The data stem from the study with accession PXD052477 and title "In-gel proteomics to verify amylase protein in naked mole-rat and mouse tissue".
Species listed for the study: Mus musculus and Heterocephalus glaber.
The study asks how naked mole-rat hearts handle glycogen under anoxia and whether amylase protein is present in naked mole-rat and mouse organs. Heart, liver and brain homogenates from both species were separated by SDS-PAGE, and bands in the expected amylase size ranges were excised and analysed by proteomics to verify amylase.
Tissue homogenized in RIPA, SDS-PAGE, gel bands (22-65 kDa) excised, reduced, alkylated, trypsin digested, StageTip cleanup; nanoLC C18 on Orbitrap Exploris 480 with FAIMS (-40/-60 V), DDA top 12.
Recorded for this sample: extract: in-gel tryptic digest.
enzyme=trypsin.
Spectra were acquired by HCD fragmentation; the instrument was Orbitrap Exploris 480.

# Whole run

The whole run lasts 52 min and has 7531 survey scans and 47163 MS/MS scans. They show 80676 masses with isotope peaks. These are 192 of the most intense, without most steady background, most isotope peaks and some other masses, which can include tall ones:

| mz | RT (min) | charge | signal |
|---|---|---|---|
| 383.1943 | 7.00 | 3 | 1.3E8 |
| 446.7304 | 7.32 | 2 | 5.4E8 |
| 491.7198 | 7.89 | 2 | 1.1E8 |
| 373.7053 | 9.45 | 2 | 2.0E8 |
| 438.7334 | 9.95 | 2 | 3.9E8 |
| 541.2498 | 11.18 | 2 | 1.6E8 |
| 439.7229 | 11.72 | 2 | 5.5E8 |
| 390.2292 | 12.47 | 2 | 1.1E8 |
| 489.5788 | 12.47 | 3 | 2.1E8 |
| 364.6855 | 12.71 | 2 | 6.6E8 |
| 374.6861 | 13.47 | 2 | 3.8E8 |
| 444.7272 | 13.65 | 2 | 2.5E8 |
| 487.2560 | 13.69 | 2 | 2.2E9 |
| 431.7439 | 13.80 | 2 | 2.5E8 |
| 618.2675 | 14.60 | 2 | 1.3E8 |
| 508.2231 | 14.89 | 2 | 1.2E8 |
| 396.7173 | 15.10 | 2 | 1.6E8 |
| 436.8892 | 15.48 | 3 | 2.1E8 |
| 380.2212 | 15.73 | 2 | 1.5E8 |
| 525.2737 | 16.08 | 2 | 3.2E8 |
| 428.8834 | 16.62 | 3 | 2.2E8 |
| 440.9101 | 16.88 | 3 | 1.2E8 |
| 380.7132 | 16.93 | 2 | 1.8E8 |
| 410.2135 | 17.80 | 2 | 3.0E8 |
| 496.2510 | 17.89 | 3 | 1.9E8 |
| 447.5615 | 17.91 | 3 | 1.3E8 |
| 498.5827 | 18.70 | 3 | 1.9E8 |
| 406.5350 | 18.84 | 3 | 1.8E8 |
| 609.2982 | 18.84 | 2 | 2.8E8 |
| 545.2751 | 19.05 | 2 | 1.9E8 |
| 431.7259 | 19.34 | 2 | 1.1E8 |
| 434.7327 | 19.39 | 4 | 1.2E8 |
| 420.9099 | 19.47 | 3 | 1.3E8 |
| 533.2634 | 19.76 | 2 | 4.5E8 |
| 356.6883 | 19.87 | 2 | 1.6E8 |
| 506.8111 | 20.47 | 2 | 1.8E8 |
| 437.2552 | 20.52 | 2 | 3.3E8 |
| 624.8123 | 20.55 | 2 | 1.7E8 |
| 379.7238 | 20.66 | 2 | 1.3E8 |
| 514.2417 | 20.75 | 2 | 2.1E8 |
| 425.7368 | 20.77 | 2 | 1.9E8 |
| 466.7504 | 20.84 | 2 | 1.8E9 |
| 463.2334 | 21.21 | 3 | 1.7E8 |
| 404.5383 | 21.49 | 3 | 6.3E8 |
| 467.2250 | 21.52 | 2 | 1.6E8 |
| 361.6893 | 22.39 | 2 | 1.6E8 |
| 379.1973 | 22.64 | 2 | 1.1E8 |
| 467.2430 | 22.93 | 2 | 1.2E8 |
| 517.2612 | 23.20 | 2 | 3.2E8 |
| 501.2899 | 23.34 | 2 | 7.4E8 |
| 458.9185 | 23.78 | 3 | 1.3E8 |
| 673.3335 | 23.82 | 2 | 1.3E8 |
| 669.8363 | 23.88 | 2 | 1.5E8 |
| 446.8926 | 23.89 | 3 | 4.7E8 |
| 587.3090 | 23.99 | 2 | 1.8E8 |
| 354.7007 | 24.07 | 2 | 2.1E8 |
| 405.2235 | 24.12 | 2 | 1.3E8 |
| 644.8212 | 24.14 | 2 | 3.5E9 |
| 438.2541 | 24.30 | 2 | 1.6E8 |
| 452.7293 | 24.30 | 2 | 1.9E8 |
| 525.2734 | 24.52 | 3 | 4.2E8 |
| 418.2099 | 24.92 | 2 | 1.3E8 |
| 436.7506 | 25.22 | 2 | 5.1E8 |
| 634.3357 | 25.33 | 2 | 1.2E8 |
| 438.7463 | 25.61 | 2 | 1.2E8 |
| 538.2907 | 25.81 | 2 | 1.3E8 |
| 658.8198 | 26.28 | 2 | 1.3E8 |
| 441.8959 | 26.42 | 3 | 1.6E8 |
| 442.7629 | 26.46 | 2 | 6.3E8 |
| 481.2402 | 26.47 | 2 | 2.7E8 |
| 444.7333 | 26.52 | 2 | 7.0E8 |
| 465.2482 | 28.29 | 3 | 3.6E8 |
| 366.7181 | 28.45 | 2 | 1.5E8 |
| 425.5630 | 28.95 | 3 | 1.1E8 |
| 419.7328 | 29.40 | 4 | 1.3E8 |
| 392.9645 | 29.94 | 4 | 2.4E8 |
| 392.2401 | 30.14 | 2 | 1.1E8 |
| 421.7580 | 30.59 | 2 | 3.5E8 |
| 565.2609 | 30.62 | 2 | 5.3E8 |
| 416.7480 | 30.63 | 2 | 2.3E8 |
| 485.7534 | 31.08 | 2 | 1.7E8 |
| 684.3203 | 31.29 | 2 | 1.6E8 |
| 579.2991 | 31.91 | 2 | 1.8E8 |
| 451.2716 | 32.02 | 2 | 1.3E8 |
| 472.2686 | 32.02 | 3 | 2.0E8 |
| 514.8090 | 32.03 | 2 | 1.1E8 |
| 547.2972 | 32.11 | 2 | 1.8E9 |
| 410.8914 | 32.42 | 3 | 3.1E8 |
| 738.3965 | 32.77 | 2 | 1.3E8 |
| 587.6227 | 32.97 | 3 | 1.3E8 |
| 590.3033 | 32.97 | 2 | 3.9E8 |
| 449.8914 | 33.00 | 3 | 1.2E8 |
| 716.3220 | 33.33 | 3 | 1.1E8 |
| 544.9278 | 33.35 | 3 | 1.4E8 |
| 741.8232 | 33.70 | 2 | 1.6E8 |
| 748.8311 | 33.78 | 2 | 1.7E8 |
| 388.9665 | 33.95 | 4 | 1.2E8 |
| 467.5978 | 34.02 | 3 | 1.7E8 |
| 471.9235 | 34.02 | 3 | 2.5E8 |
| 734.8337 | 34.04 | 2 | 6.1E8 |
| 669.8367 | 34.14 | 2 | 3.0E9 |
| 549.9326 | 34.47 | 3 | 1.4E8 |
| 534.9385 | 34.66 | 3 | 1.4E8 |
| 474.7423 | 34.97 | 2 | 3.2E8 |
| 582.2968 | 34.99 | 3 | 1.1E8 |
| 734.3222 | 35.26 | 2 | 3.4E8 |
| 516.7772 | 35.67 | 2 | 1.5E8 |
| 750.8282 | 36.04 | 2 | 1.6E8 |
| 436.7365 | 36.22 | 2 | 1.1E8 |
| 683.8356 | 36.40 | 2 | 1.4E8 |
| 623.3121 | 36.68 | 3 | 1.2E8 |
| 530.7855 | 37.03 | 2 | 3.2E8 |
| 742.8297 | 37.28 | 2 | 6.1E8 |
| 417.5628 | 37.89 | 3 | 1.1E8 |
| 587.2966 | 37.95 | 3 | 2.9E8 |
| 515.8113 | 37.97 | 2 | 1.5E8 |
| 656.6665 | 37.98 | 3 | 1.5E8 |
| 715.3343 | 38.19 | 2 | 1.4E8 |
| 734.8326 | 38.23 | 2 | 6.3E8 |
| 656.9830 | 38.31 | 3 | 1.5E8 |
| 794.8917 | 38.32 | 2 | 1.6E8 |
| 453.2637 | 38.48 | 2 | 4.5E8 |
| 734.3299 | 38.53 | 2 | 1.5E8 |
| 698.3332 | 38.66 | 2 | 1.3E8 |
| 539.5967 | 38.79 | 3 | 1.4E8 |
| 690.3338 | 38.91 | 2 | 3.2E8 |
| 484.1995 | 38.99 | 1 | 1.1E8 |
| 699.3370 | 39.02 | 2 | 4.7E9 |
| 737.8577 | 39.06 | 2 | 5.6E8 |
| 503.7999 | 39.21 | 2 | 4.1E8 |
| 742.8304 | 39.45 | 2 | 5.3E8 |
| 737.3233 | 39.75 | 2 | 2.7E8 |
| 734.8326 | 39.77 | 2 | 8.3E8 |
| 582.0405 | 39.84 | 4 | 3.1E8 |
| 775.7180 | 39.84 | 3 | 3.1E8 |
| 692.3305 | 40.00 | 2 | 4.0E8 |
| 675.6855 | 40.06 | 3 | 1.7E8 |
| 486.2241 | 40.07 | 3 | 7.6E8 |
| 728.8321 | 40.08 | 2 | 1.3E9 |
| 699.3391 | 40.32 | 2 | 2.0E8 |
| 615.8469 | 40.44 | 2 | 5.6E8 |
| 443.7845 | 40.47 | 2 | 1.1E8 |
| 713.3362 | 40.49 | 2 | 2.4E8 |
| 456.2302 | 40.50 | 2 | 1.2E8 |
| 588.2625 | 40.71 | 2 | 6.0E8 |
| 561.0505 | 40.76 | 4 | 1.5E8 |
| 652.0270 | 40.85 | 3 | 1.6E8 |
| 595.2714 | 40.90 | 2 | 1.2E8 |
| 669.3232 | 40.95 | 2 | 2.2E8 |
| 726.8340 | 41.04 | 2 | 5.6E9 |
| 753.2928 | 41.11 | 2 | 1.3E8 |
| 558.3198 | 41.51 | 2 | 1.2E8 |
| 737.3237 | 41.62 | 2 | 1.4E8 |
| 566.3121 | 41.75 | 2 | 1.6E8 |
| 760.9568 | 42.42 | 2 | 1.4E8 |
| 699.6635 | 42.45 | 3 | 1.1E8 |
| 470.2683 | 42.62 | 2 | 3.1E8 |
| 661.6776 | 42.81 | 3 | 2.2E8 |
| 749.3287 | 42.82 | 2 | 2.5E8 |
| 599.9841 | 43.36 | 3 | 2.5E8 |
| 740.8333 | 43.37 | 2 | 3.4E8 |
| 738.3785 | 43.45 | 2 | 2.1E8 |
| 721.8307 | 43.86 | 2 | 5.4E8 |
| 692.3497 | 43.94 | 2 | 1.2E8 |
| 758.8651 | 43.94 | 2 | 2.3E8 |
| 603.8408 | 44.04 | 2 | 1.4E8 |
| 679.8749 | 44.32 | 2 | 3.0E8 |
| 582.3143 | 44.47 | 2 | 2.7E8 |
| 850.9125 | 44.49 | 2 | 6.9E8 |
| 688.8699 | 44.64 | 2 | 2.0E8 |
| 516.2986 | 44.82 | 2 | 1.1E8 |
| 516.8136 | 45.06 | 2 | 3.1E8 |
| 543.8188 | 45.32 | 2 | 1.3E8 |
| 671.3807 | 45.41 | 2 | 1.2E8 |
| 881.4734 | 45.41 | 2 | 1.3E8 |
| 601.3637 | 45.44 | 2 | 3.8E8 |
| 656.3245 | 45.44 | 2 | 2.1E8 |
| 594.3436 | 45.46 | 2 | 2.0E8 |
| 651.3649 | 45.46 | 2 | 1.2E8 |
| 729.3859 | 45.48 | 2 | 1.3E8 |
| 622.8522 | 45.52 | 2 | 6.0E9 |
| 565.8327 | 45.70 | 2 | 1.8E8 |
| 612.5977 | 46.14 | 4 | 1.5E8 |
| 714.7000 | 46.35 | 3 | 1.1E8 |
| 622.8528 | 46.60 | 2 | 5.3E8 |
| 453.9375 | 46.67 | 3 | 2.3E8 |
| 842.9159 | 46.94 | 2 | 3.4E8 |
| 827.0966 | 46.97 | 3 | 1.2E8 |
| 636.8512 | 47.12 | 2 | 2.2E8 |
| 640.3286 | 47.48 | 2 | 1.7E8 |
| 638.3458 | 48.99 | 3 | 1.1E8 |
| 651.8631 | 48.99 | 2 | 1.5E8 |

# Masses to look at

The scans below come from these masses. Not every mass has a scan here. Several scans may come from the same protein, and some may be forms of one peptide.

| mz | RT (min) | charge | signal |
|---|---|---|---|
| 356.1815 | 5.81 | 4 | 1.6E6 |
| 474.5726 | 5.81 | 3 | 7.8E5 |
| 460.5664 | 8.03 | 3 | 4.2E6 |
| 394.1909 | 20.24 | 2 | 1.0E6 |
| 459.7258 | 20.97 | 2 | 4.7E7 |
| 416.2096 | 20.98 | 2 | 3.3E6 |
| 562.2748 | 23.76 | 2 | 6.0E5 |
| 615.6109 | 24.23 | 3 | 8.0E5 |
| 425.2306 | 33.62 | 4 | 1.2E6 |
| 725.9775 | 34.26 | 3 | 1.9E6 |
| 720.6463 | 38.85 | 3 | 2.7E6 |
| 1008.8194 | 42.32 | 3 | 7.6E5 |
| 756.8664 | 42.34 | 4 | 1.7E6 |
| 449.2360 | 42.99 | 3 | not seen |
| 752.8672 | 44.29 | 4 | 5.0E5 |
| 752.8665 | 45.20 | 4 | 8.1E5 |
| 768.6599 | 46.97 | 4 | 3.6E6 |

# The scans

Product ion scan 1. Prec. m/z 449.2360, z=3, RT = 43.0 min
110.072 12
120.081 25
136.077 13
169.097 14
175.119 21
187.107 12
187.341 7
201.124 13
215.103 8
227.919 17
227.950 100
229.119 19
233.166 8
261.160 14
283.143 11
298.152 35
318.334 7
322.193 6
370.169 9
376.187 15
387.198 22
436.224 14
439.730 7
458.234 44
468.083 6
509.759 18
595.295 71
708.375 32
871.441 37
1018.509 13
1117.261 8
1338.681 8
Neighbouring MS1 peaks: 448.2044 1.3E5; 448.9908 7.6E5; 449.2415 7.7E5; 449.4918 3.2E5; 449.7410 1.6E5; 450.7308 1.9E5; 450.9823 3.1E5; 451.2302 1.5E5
Possible sequences:
* VDLFYLHAPDR	99%
Peaks accounted for:
y1 175.119
y3 387.198
y4 458.234
y5 595.295
y5++ 298.152
y6 708.375
y7 871.441
y7++ 436.224
y8 1018.509
y8++ 509.759
b2 215.103
y3-NH3 370.169
a2 187.107
AP internal 169.097
DL-CO internal 201.124
DL internal 229.119
LF-CO internal 233.166
LF internal 261.160
DLF internal 376.187
immonium H 110.072
immonium F 120.081
immonium Y 136.077

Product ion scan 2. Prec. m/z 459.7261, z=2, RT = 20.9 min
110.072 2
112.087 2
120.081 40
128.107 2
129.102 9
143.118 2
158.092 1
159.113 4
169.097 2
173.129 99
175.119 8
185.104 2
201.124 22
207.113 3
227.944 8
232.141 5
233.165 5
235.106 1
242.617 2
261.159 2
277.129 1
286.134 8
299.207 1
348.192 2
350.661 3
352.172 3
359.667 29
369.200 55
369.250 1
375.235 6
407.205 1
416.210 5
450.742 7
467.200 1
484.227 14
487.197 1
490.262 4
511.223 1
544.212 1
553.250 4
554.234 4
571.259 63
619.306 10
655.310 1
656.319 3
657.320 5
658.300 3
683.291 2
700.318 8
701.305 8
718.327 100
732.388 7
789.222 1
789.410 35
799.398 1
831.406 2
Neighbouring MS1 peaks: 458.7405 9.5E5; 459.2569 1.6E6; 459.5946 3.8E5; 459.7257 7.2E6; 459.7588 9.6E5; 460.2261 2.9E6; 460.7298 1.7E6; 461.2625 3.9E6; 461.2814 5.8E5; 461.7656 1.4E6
Possible sequences:
* SLFSDHGR	99%
Peaks accounted for:
y1 175.119
y2 232.141
y3 369.200
y4 484.227
y4++ 242.617
y5 571.259
y5++ 286.134
y6 718.327
y6++ 359.667
y7 831.406
y7++ 416.210
b2 201.124
b3 348.192
y1-NH3 158.092
y3-NH3 352.172
y4-NH3 467.200
y5-H2O 553.250
y5-NH3 554.234
y5-H2O++ 277.129
y6-H2O 700.318
y6-NH3 701.305
y6-H2O++ 350.661
y7-H2O++ 407.205
a2 173.129
FS-CO internal 207.113
LF-CO internal 233.165
FS internal 235.106
LF internal 261.159
FSDH internal 487.197
immonium H 110.072
immonium R-NH3 112.087
immonium F 120.081
Probably co-isolated: KGIEDSLR [z=2] - b3 299.207, y3 375.235, y4 490.262, y5 619.306, y6 732.388, y7 789.410

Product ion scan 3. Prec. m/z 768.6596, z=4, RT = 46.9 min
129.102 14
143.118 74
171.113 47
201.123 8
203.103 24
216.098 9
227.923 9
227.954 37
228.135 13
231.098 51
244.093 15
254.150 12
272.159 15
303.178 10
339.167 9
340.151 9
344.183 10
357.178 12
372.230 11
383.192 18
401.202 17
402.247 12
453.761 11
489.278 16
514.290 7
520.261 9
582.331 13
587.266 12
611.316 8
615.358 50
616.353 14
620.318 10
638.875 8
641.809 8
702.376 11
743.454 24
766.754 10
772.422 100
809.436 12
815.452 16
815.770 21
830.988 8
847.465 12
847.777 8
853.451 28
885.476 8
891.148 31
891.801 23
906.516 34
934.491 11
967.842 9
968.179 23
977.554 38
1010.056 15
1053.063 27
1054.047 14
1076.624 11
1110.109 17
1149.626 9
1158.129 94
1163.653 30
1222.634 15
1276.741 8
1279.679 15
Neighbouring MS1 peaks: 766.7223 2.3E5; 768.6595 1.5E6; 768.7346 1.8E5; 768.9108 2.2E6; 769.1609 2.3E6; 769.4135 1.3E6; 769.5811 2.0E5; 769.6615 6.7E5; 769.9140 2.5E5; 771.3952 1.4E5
Possible sequences:
* AVTELNEPLSNEDRNLLSVAYKNVVGAR	99%
Peaks accounted for:
y3 303.178
y4 402.247
y6 615.358
y7 743.454
y7++ 372.230
y8 906.516
y8++ 453.761
y9 977.554
y9++ 489.278
y10 1076.624
y11 1163.653
y11++ 582.331
y12 1276.741
y12++ 638.875
y19++ 1053.063
y19+++ 702.376
y21++ 1158.129
y21+++ 772.422
y23++ 1279.679
y23+++ 853.451
y24+++ 891.148
y26+++ 967.842
b2 171.113
b3 272.159
b4 401.202
b5 514.290
y21-NH3++ 1149.626
b3-H2O 254.150
b4-H2O 383.192
a2 143.118
VT internal 201.123
TE-CO internal 203.103
NE-CO internal 216.098
LN internal 228.135
TE internal 231.098
NE internal 244.093
ELN-H2O internal 339.167
TEL internal 344.183
ELN internal 357.178
y26+++ iso1 968.179

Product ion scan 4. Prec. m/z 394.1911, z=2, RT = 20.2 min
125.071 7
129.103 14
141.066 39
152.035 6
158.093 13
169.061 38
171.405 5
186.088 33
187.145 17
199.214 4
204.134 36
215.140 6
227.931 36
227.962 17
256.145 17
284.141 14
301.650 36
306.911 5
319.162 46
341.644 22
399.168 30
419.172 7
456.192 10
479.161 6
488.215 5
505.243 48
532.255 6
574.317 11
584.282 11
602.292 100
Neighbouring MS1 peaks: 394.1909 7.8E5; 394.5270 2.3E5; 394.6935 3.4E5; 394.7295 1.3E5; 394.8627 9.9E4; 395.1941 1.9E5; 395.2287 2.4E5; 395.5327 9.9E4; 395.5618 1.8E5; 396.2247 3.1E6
Possible sequences:
* ANPWDGK	95%
Peaks accounted for:
y2 204.134
y3 319.162
y4 505.243
y5 602.292
y5++ 301.650
b2 186.088
y1-H2O 129.103
y4-NH3 488.215
y5-H2O 584.282
b2-NH3 169.061
a2 158.093
PW-CO internal 256.145
PW internal 284.141
PWD internal 399.168
PWDG internal 456.192

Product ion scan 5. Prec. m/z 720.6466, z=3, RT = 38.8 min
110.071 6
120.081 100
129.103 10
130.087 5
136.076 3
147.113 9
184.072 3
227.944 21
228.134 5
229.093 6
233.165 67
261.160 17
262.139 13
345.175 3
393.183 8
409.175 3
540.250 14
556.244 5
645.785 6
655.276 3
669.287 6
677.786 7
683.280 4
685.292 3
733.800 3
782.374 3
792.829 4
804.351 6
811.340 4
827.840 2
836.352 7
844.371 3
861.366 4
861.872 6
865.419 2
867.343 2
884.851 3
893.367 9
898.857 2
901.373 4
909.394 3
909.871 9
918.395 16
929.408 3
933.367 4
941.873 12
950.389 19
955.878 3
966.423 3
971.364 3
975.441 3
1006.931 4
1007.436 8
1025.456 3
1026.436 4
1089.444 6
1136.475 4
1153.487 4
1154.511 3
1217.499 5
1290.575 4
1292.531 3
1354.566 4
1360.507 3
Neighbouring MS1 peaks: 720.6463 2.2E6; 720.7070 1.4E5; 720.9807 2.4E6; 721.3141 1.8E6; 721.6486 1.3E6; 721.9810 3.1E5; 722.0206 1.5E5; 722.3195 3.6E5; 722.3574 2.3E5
Possible sequences:
* FLNNSTEHQC[Carbamidomethyl]M[Oxidation]LEFMDK	98%
Peaks accounted for:
y1 147.113
y2 262.139
y3 393.183
y4 540.250
y5 669.287
y6 782.374
y7 929.408
y8 1089.444
y9 1217.499
y10 1354.566
y10++ 677.786
y12++ 792.829
y13++ 836.352
y14++ 893.367
y15++ 950.389
y16++ 1006.931
b2 261.160
y1-H2O 129.103
y1-NH3 130.087
y7-CH4SO 865.419
y10-CH4SO++ 645.785
y11-NH3++ 733.800
y13-CH4SO++ 804.351
y13-NH3++ 827.840
y14-CH4SO++ 861.366
y14-NH3++ 884.851
y15-CH4SO++ 918.395
y15-NH3++ 941.873
a2 233.165
LN internal 228.134
NN internal 229.093
immonium H 110.071
immonium F 120.081
y14-CH4SO++ iso1 861.872
y16++ iso1 1007.436

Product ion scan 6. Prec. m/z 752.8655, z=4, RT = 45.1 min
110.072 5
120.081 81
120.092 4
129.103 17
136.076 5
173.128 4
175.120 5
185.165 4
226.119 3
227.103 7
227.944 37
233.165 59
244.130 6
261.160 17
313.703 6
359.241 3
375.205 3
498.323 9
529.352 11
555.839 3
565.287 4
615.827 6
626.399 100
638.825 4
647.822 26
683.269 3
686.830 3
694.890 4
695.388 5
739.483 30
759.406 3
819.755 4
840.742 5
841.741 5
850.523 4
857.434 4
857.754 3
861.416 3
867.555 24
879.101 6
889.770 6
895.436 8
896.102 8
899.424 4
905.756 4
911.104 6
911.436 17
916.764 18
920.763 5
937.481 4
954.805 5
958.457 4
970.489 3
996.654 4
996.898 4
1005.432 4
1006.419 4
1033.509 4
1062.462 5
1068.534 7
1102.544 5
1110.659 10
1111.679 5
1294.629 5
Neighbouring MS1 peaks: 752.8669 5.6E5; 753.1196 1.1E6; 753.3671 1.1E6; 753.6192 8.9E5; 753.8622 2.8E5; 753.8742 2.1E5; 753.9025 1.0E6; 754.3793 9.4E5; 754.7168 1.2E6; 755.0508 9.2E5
Possible sequences:
* FLNNSTEHQC[Carbamidomethyl]M[Oxidation]LEFMDKQLPGIIAR	98%
Peaks accounted for:
y1 175.120
y3 359.241
y5 529.352
y6 626.399
y6++ 313.703
y7 739.483
y8 867.555
y9++ 498.323
y10 1110.659
y10++ 555.839
y12++ 694.890
y13++ 759.406
y17++ 1033.509
y21+++ 840.742
y23+++ 916.764
b2 261.160
b3 375.205
y8-NH3 850.523
b17-H2O++ 1062.462
a2 233.165
DK internal 244.130
immonium H 110.072
immonium F 120.081
y12++ iso1 695.388

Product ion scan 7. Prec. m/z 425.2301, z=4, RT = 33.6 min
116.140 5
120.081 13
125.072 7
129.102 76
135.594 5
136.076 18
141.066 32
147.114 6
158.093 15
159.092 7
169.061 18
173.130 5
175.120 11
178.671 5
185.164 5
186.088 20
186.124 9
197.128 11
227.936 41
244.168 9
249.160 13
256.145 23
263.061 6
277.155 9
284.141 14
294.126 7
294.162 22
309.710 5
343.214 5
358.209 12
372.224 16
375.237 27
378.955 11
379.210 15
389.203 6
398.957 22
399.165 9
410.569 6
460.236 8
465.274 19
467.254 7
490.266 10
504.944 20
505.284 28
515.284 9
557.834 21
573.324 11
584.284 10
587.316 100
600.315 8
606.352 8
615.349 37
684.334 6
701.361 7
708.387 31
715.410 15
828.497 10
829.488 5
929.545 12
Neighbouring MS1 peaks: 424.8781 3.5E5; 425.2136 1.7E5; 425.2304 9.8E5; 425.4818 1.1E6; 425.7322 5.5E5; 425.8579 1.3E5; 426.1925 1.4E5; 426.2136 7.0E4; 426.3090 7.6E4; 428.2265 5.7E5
Possible sequences:
* ANPWDGKTLKPDSLR	99%
Peaks accounted for:
y1 175.120
y3 375.237
y4 490.266
y5 587.316
y5++ 294.162
y6 715.410
y6++ 358.209
y7 828.497
y8 929.545
y8++ 465.274
y10++ 557.834
y10+++ 372.224
y11++ 615.349
y11+++ 410.569
y12++ 708.387
y13+++ 504.944
b2 186.088
b2-NH3 169.061
a2 158.093
GK internal 186.124
PW-CO internal 256.145
PW internal 284.141
PWD internal 399.165
PWDGK internal 584.284
immonium W 159.092

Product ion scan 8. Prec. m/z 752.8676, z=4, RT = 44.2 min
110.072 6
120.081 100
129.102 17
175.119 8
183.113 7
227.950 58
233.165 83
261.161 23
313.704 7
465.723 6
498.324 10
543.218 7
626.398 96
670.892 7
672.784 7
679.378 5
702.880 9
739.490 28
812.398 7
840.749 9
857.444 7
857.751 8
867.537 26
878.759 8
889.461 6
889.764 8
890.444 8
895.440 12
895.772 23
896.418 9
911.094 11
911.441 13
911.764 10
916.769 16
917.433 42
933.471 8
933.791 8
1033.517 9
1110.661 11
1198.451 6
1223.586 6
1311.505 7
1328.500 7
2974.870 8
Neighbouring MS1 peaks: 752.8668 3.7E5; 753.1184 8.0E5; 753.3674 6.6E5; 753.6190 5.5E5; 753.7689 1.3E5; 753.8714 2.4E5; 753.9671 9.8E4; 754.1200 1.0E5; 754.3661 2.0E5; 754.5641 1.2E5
The same precursor as scan 6. A modification may sit on another residue here, which would move the fragments between the two sites. The peaks in common include that scan's y6++, y7, y8, y9++, y10, y17++, y21+++ and y23+++.
Possible sequences:
* FLNNSTEHQC[Carbamidomethyl]MLEFM[Oxidation]DKQLPGIIAR	80%
* FLNNSTEHQC[Carbamidomethyl]M[Oxidation]LEFMDKQLPGIIAR	15%
Positional isomers that this scan does not fully resolve.
Fragments explained for the leading candidate:
y1 175.119
y6 626.398
y6++ 313.704
y7 739.490
y8 867.537
y9++ 498.324
y10 1110.661
y12++ 702.880
y15++ 889.461
y17++ 1033.517
y21+++ 840.749
y22+++ 878.759
y23+++ 916.769
b2 261.161
y12-CH4SO++ 670.892
b11-H2O++ 672.784
a2 233.165
immonium H 110.072
immonium F 120.081

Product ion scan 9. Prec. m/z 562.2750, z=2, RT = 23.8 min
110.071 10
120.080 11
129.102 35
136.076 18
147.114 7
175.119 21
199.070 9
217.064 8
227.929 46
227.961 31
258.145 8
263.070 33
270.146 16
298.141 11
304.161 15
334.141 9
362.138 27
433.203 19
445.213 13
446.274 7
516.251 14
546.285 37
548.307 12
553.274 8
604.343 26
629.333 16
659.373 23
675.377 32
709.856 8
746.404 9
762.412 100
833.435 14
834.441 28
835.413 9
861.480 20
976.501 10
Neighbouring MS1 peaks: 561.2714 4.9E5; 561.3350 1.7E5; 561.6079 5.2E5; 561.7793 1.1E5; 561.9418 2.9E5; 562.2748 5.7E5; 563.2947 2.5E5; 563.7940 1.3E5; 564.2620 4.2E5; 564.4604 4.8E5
Possible sequences:
* M[Oxidation]DVSASAASLR	99%
Peaks accounted for:
y1 175.119
y4 446.274
y6 604.343
y7 675.377
y8 762.412
y9 861.480
y10 976.501
b2 263.070
b3 362.138
b2-CH4SO 199.070
b3-CH4SO 298.141
a3 334.141
parent-H2O++ 553.274
VSA internal 258.145

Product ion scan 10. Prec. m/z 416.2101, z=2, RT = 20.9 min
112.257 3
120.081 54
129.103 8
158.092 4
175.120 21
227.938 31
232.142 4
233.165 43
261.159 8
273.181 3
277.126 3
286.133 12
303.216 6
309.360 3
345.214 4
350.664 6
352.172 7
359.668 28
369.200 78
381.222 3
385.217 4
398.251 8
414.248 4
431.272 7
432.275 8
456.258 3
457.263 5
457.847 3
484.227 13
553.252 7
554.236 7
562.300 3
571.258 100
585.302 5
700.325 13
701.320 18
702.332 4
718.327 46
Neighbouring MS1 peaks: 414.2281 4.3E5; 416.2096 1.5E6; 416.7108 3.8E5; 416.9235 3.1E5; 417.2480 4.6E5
Relative to scan 2, this peptide measures about 87.03 Da lighter. The two peak together, so the shorter may have broken off the longer in the ion source. Recurring here: scan 2's y1, y2, y3, y4, y5, y5++, y6 and y6++. Moved by the same mass: that scan's b3 to 261.159 (b2 here).
Possible sequences:
* LFSDHGR	99%
Peaks accounted for:
y1 175.120
y2 232.142
y3 369.200
y4 484.227
y5 571.258
y5++ 286.133
y6 718.327
y6++ 359.668
b2 261.159
y1-NH3 158.092
y3-NH3 352.172
y5-H2O 553.252
y5-NH3 554.236
y5-H2O++ 277.126
y6-H2O++ 350.664
a2 233.165
immonium F 120.081

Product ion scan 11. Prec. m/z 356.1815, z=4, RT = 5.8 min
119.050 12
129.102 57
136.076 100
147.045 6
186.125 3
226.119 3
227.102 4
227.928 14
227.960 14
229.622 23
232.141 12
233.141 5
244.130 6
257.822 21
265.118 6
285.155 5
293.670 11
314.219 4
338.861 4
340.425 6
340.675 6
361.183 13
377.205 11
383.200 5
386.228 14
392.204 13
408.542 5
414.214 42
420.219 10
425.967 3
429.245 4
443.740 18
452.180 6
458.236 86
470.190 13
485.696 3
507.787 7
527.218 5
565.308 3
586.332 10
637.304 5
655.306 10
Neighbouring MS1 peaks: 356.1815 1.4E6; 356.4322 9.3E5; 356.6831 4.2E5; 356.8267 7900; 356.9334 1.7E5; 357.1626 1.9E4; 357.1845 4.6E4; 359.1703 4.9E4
Possible sequences:
* YEDKDGKKPEGR	99%
Peaks accounted for:
y2 232.141
y3 361.183
y4 458.236
y4++ 229.622
y5 586.332
y5++ 293.670
y7++ 386.228
y7+++ 257.822
y8++ 443.740
y9++ 507.787
y9+++ 338.861
y10++ 565.308
y10+++ 377.205
y11+++ 420.219
y5-NH3++ 285.155
a2 265.118
GK internal 186.125
PE internal 227.102
DK internal 244.130
GKK internal 314.219
KDGK internal 429.245
immonium Y 136.076

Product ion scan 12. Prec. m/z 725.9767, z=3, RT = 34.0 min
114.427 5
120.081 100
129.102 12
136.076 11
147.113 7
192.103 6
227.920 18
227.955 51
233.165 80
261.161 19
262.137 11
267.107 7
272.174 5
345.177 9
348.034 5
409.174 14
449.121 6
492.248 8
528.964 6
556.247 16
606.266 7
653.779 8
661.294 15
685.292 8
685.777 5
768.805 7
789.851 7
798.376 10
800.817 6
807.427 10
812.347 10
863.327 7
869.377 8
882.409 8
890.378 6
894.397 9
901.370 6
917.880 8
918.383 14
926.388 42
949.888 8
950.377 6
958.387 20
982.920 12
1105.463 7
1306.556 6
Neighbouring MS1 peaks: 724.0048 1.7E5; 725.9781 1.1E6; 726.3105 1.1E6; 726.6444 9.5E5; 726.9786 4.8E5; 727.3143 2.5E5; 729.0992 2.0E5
Relative to scan 5, the neutral mass is about 15.99 Da heavier. Recurring here: scan 5's b2, y1 and y2. Moved by the same mass, divided by the ion's charge: that scan's y3 to 409.174, y4 to 556.247, y5 to 685.292, y6 to 798.376, y10++ to 685.777.
Possible sequences:
* FLNNSTEHQC[Carbamidomethyl]M[Oxidation]LEFM[Oxidation]DK	99%
Peaks accounted for:
y1 147.113
y2 262.137
y3 409.174
y4 556.247
y5 685.292
y6 798.376
y10++ 685.777
y12++ 800.817
y14++ 901.370
y15++ 958.387
b2 261.161
y1-H2O 129.102
y3-CH4SO 345.177
y4-CH4SO 492.248
y10-CH4SO 1306.556
y10-CH4SO++ 653.779
y15-NH3++ 949.888
b8-NH3 926.388
a2 233.165
EH internal 267.107
immonium F 120.081

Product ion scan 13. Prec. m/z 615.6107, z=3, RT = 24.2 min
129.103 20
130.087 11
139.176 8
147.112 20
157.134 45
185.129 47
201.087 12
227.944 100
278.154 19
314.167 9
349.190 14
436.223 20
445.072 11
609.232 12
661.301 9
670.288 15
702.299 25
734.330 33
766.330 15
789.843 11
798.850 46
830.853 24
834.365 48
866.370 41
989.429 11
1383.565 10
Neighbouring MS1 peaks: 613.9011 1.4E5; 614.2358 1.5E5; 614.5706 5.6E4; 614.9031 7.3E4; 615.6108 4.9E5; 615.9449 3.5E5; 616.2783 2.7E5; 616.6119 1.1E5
Possible sequences:
* LAEQAERYDDM[Oxidation]ASAMK	99%
Peaks accounted for:
y1 147.112
y2 278.154
y3 349.190
y4 436.223
y12++ 702.299
y13++ 766.330
y14++ 830.853
y15++ 866.370
b2 185.129
b3 314.167
y1-H2O 129.103
y1-NH3 130.087
y13-CH4SO++ 734.330
y14-CH4SO++ 798.850
y15-CH4SO++ 834.365
a2 157.134
AE internal 201.087

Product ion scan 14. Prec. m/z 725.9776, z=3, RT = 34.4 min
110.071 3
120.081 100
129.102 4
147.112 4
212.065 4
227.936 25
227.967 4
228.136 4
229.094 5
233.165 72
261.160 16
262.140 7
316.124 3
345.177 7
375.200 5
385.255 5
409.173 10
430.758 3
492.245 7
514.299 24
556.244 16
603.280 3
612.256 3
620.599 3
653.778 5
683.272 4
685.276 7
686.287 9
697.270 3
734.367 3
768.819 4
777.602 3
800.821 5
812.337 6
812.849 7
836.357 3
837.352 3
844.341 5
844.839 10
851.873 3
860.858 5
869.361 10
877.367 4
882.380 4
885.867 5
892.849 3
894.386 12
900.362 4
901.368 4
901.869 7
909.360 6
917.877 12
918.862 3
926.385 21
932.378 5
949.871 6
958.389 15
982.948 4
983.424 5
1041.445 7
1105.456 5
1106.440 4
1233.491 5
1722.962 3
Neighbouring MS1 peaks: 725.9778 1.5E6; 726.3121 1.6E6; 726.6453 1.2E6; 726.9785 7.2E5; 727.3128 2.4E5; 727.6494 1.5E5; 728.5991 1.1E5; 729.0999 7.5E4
The same precursor as scan 12 and at about the same time. The peaks in common include scan 12's y1, y2, y3, y4, y5, y12++, y14++ and y15++.
Possible sequences:
* FLNNSTEHQC[Carbamidomethyl]M[Oxidation]LEFM[Oxidation]DK	99%
Peaks accounted for:
y1 147.112
y2 262.140
y3 409.173
y4 556.244
y5 685.276
y8 1105.456
y9 1233.491
y12++ 800.821
y13++ 844.341
y14++ 901.368
y15++ 958.389
b2 261.160
b3 375.200
y1-H2O 129.102
y3-CH4SO 345.177
y4-CH4SO 492.245
y6-CH4SO 734.367
y8-CH4SO 1041.445
y13-CH4SO++ 812.337
y14-CH4SO++ 869.361
y14-NH3++ 892.849
y15-NH3++ 949.871
b8-NH3 926.385
a2 233.165
LN internal 228.136
NN internal 229.094
NNS internal 316.124
immonium H 110.071
immonium F 120.081
y14++ iso1 901.869

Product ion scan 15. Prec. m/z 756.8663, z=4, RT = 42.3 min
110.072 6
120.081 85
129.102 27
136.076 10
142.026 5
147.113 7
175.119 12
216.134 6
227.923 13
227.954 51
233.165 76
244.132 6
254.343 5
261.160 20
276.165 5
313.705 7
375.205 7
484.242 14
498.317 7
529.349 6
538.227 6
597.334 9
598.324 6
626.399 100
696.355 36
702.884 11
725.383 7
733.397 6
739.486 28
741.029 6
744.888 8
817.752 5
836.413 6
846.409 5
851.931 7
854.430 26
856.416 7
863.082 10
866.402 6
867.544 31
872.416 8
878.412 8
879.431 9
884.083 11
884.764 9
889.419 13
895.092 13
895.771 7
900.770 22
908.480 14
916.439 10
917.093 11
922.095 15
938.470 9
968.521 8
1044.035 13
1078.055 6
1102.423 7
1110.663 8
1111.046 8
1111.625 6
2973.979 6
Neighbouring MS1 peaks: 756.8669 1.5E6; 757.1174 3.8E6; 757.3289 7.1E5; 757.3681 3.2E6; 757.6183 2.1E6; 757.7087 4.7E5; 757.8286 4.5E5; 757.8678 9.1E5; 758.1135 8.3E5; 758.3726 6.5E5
Compared with scan 6, this peptide measures about 16.00 Da heavier. The peaks in common include scan 6's y1, y5, y6, y6++, y7, y8, y9++ and y10. Moved by the same mass, divided by the ion's charge: scan 6's y12++ to 702.884, y23+++ to 922.095.
Possible sequences:
* FLNNSTEHQC[Carbamidomethyl]M[Oxidation]LEFM[Oxidation]DKQLPGIIAR	90%
Peaks accounted for:
y1 175.119
y5 529.349
y6 626.399
y6++ 313.705
y7 739.486
y8 867.544
y9++ 498.317
y10 1110.663
y12++ 702.884
y22+++ 884.083
y23+++ 922.095
b2 261.160
b3 375.205
b22+++ 889.419
a2 233.165
DK-CO internal 216.134
DK internal 244.132
immonium H 110.072
immonium F 120.081

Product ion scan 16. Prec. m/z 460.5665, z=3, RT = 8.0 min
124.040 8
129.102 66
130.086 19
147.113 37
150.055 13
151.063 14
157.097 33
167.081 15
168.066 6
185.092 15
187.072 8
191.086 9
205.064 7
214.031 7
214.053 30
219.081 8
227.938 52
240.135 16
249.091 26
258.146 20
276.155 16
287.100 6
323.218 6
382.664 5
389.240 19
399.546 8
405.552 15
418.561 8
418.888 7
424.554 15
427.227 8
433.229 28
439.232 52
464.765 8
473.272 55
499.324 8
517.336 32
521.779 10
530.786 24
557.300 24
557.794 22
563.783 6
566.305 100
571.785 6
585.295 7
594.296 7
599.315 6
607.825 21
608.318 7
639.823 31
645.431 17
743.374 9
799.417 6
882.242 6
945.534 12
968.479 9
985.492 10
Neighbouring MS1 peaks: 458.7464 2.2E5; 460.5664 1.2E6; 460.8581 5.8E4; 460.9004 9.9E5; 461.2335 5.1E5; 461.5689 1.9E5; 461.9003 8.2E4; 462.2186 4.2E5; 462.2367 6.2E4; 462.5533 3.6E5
Possible sequences:
* TM[Oxidation]ADGNEKKLEK	99%
Peaks accounted for:
y1 147.113
y2 276.155
y3 389.240
y4 517.336
y5 645.431
y5++ 323.218
y8 945.534
y8++ 473.272
y9++ 530.786
y10++ 566.305
y11++ 639.823
b2 249.091
y1-H2O 129.102
y1-NH3 130.086
y2-H2O 258.146
y4-H2O 499.324
y8-NH3++ 464.765
y9-H2O++ 521.779
y10-H2O++ 557.300
y10-NH3++ 557.794
y11-CH4SO++ 607.825
b2-CH4SO 185.092
parent-CH4SO+++ 439.232
AD internal 187.072
M[Oxidation]A-CO internal 191.086
M[Oxidation]A internal 219.081
DGN internal 287.100

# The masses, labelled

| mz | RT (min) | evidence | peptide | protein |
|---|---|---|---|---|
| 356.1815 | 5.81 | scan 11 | YEDKDGKKPEGR | AKR7A2 |
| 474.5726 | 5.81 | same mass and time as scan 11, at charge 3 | YEDKDGKKPEGR | AKR7A2 |
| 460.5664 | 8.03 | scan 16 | TM[Oxidation]ADGNEKKLEK | Ywhah |
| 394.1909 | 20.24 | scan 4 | ANPWDGK | AKR7A2 |
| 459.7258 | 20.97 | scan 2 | SLFSDHGR | Hnmt |
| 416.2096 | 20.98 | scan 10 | LFSDHGR | Hnmt |
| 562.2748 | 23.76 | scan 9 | M[Oxidation]DVSASAASLR | AKR7A2 |
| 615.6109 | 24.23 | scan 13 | LAEQAERYDDM[Oxidation]ASAMK | Ywhah |
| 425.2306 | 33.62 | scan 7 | ANPWDGKTLKPDSLR | AKR7A2 |
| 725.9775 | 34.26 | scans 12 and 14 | FLNNSTEHQC[Carbamidomethyl]M[Oxidation]LEFM[Oxidation]DK | Hnmt |
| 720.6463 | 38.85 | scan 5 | FLNNSTEHQC[Carbamidomethyl]M[Oxidation]LEFMDK | Hnmt |
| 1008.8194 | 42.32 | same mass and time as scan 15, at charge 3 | FLNNSTEHQC[Carbamidomethyl]M[Oxidation]LEFM[Oxidation]DKQLPGIIAR | Hnmt |
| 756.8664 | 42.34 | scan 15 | FLNNSTEHQC[Carbamidomethyl]M[Oxidation]LEFM[Oxidation]DKQLPGIIAR | Hnmt |
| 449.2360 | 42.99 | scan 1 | VDLFYLHAPDR | AKR7A2 |
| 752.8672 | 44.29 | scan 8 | FLNNSTEHQC[Carbamidomethyl]MLEFM[Oxidation]DKQLPGIIAR (site uncertain) | Hnmt |
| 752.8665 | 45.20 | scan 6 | FLNNSTEHQC[Carbamidomethyl]M[Oxidation]LEFMDKQLPGIIAR | Hnmt |
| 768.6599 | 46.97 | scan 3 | AVTELNEPLSNEDRNLLSVAYKNVVGAR | Ywhah |

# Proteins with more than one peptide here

- Scans 1, 4, 7, 9 and 11: 5 peptides of Aflatoxin B1 aldehyde reductase member 2 (AKR7A2, A0A0P6JDA2, Heterocephalus glaber). These scans cover residues 59-69, 114-128, 143-153 and 247-258 of its 367 residues.
- Scans 2, 5, 6, 8, 10, 12, 14 and 15: 4 peptides of Histamine N-methyltransferase (Hnmt, A0AAX6RA49, Heterocephalus glaber). These scans cover residues 19-26 and 34-58 of its 304 residues.
- Scans 3, 13 and 16: 3 peptides of 14-3-3 protein eta (Ywhah, P68510, Mus musculus). These scans cover residues 13-56 and 70-81 of its 246 residues.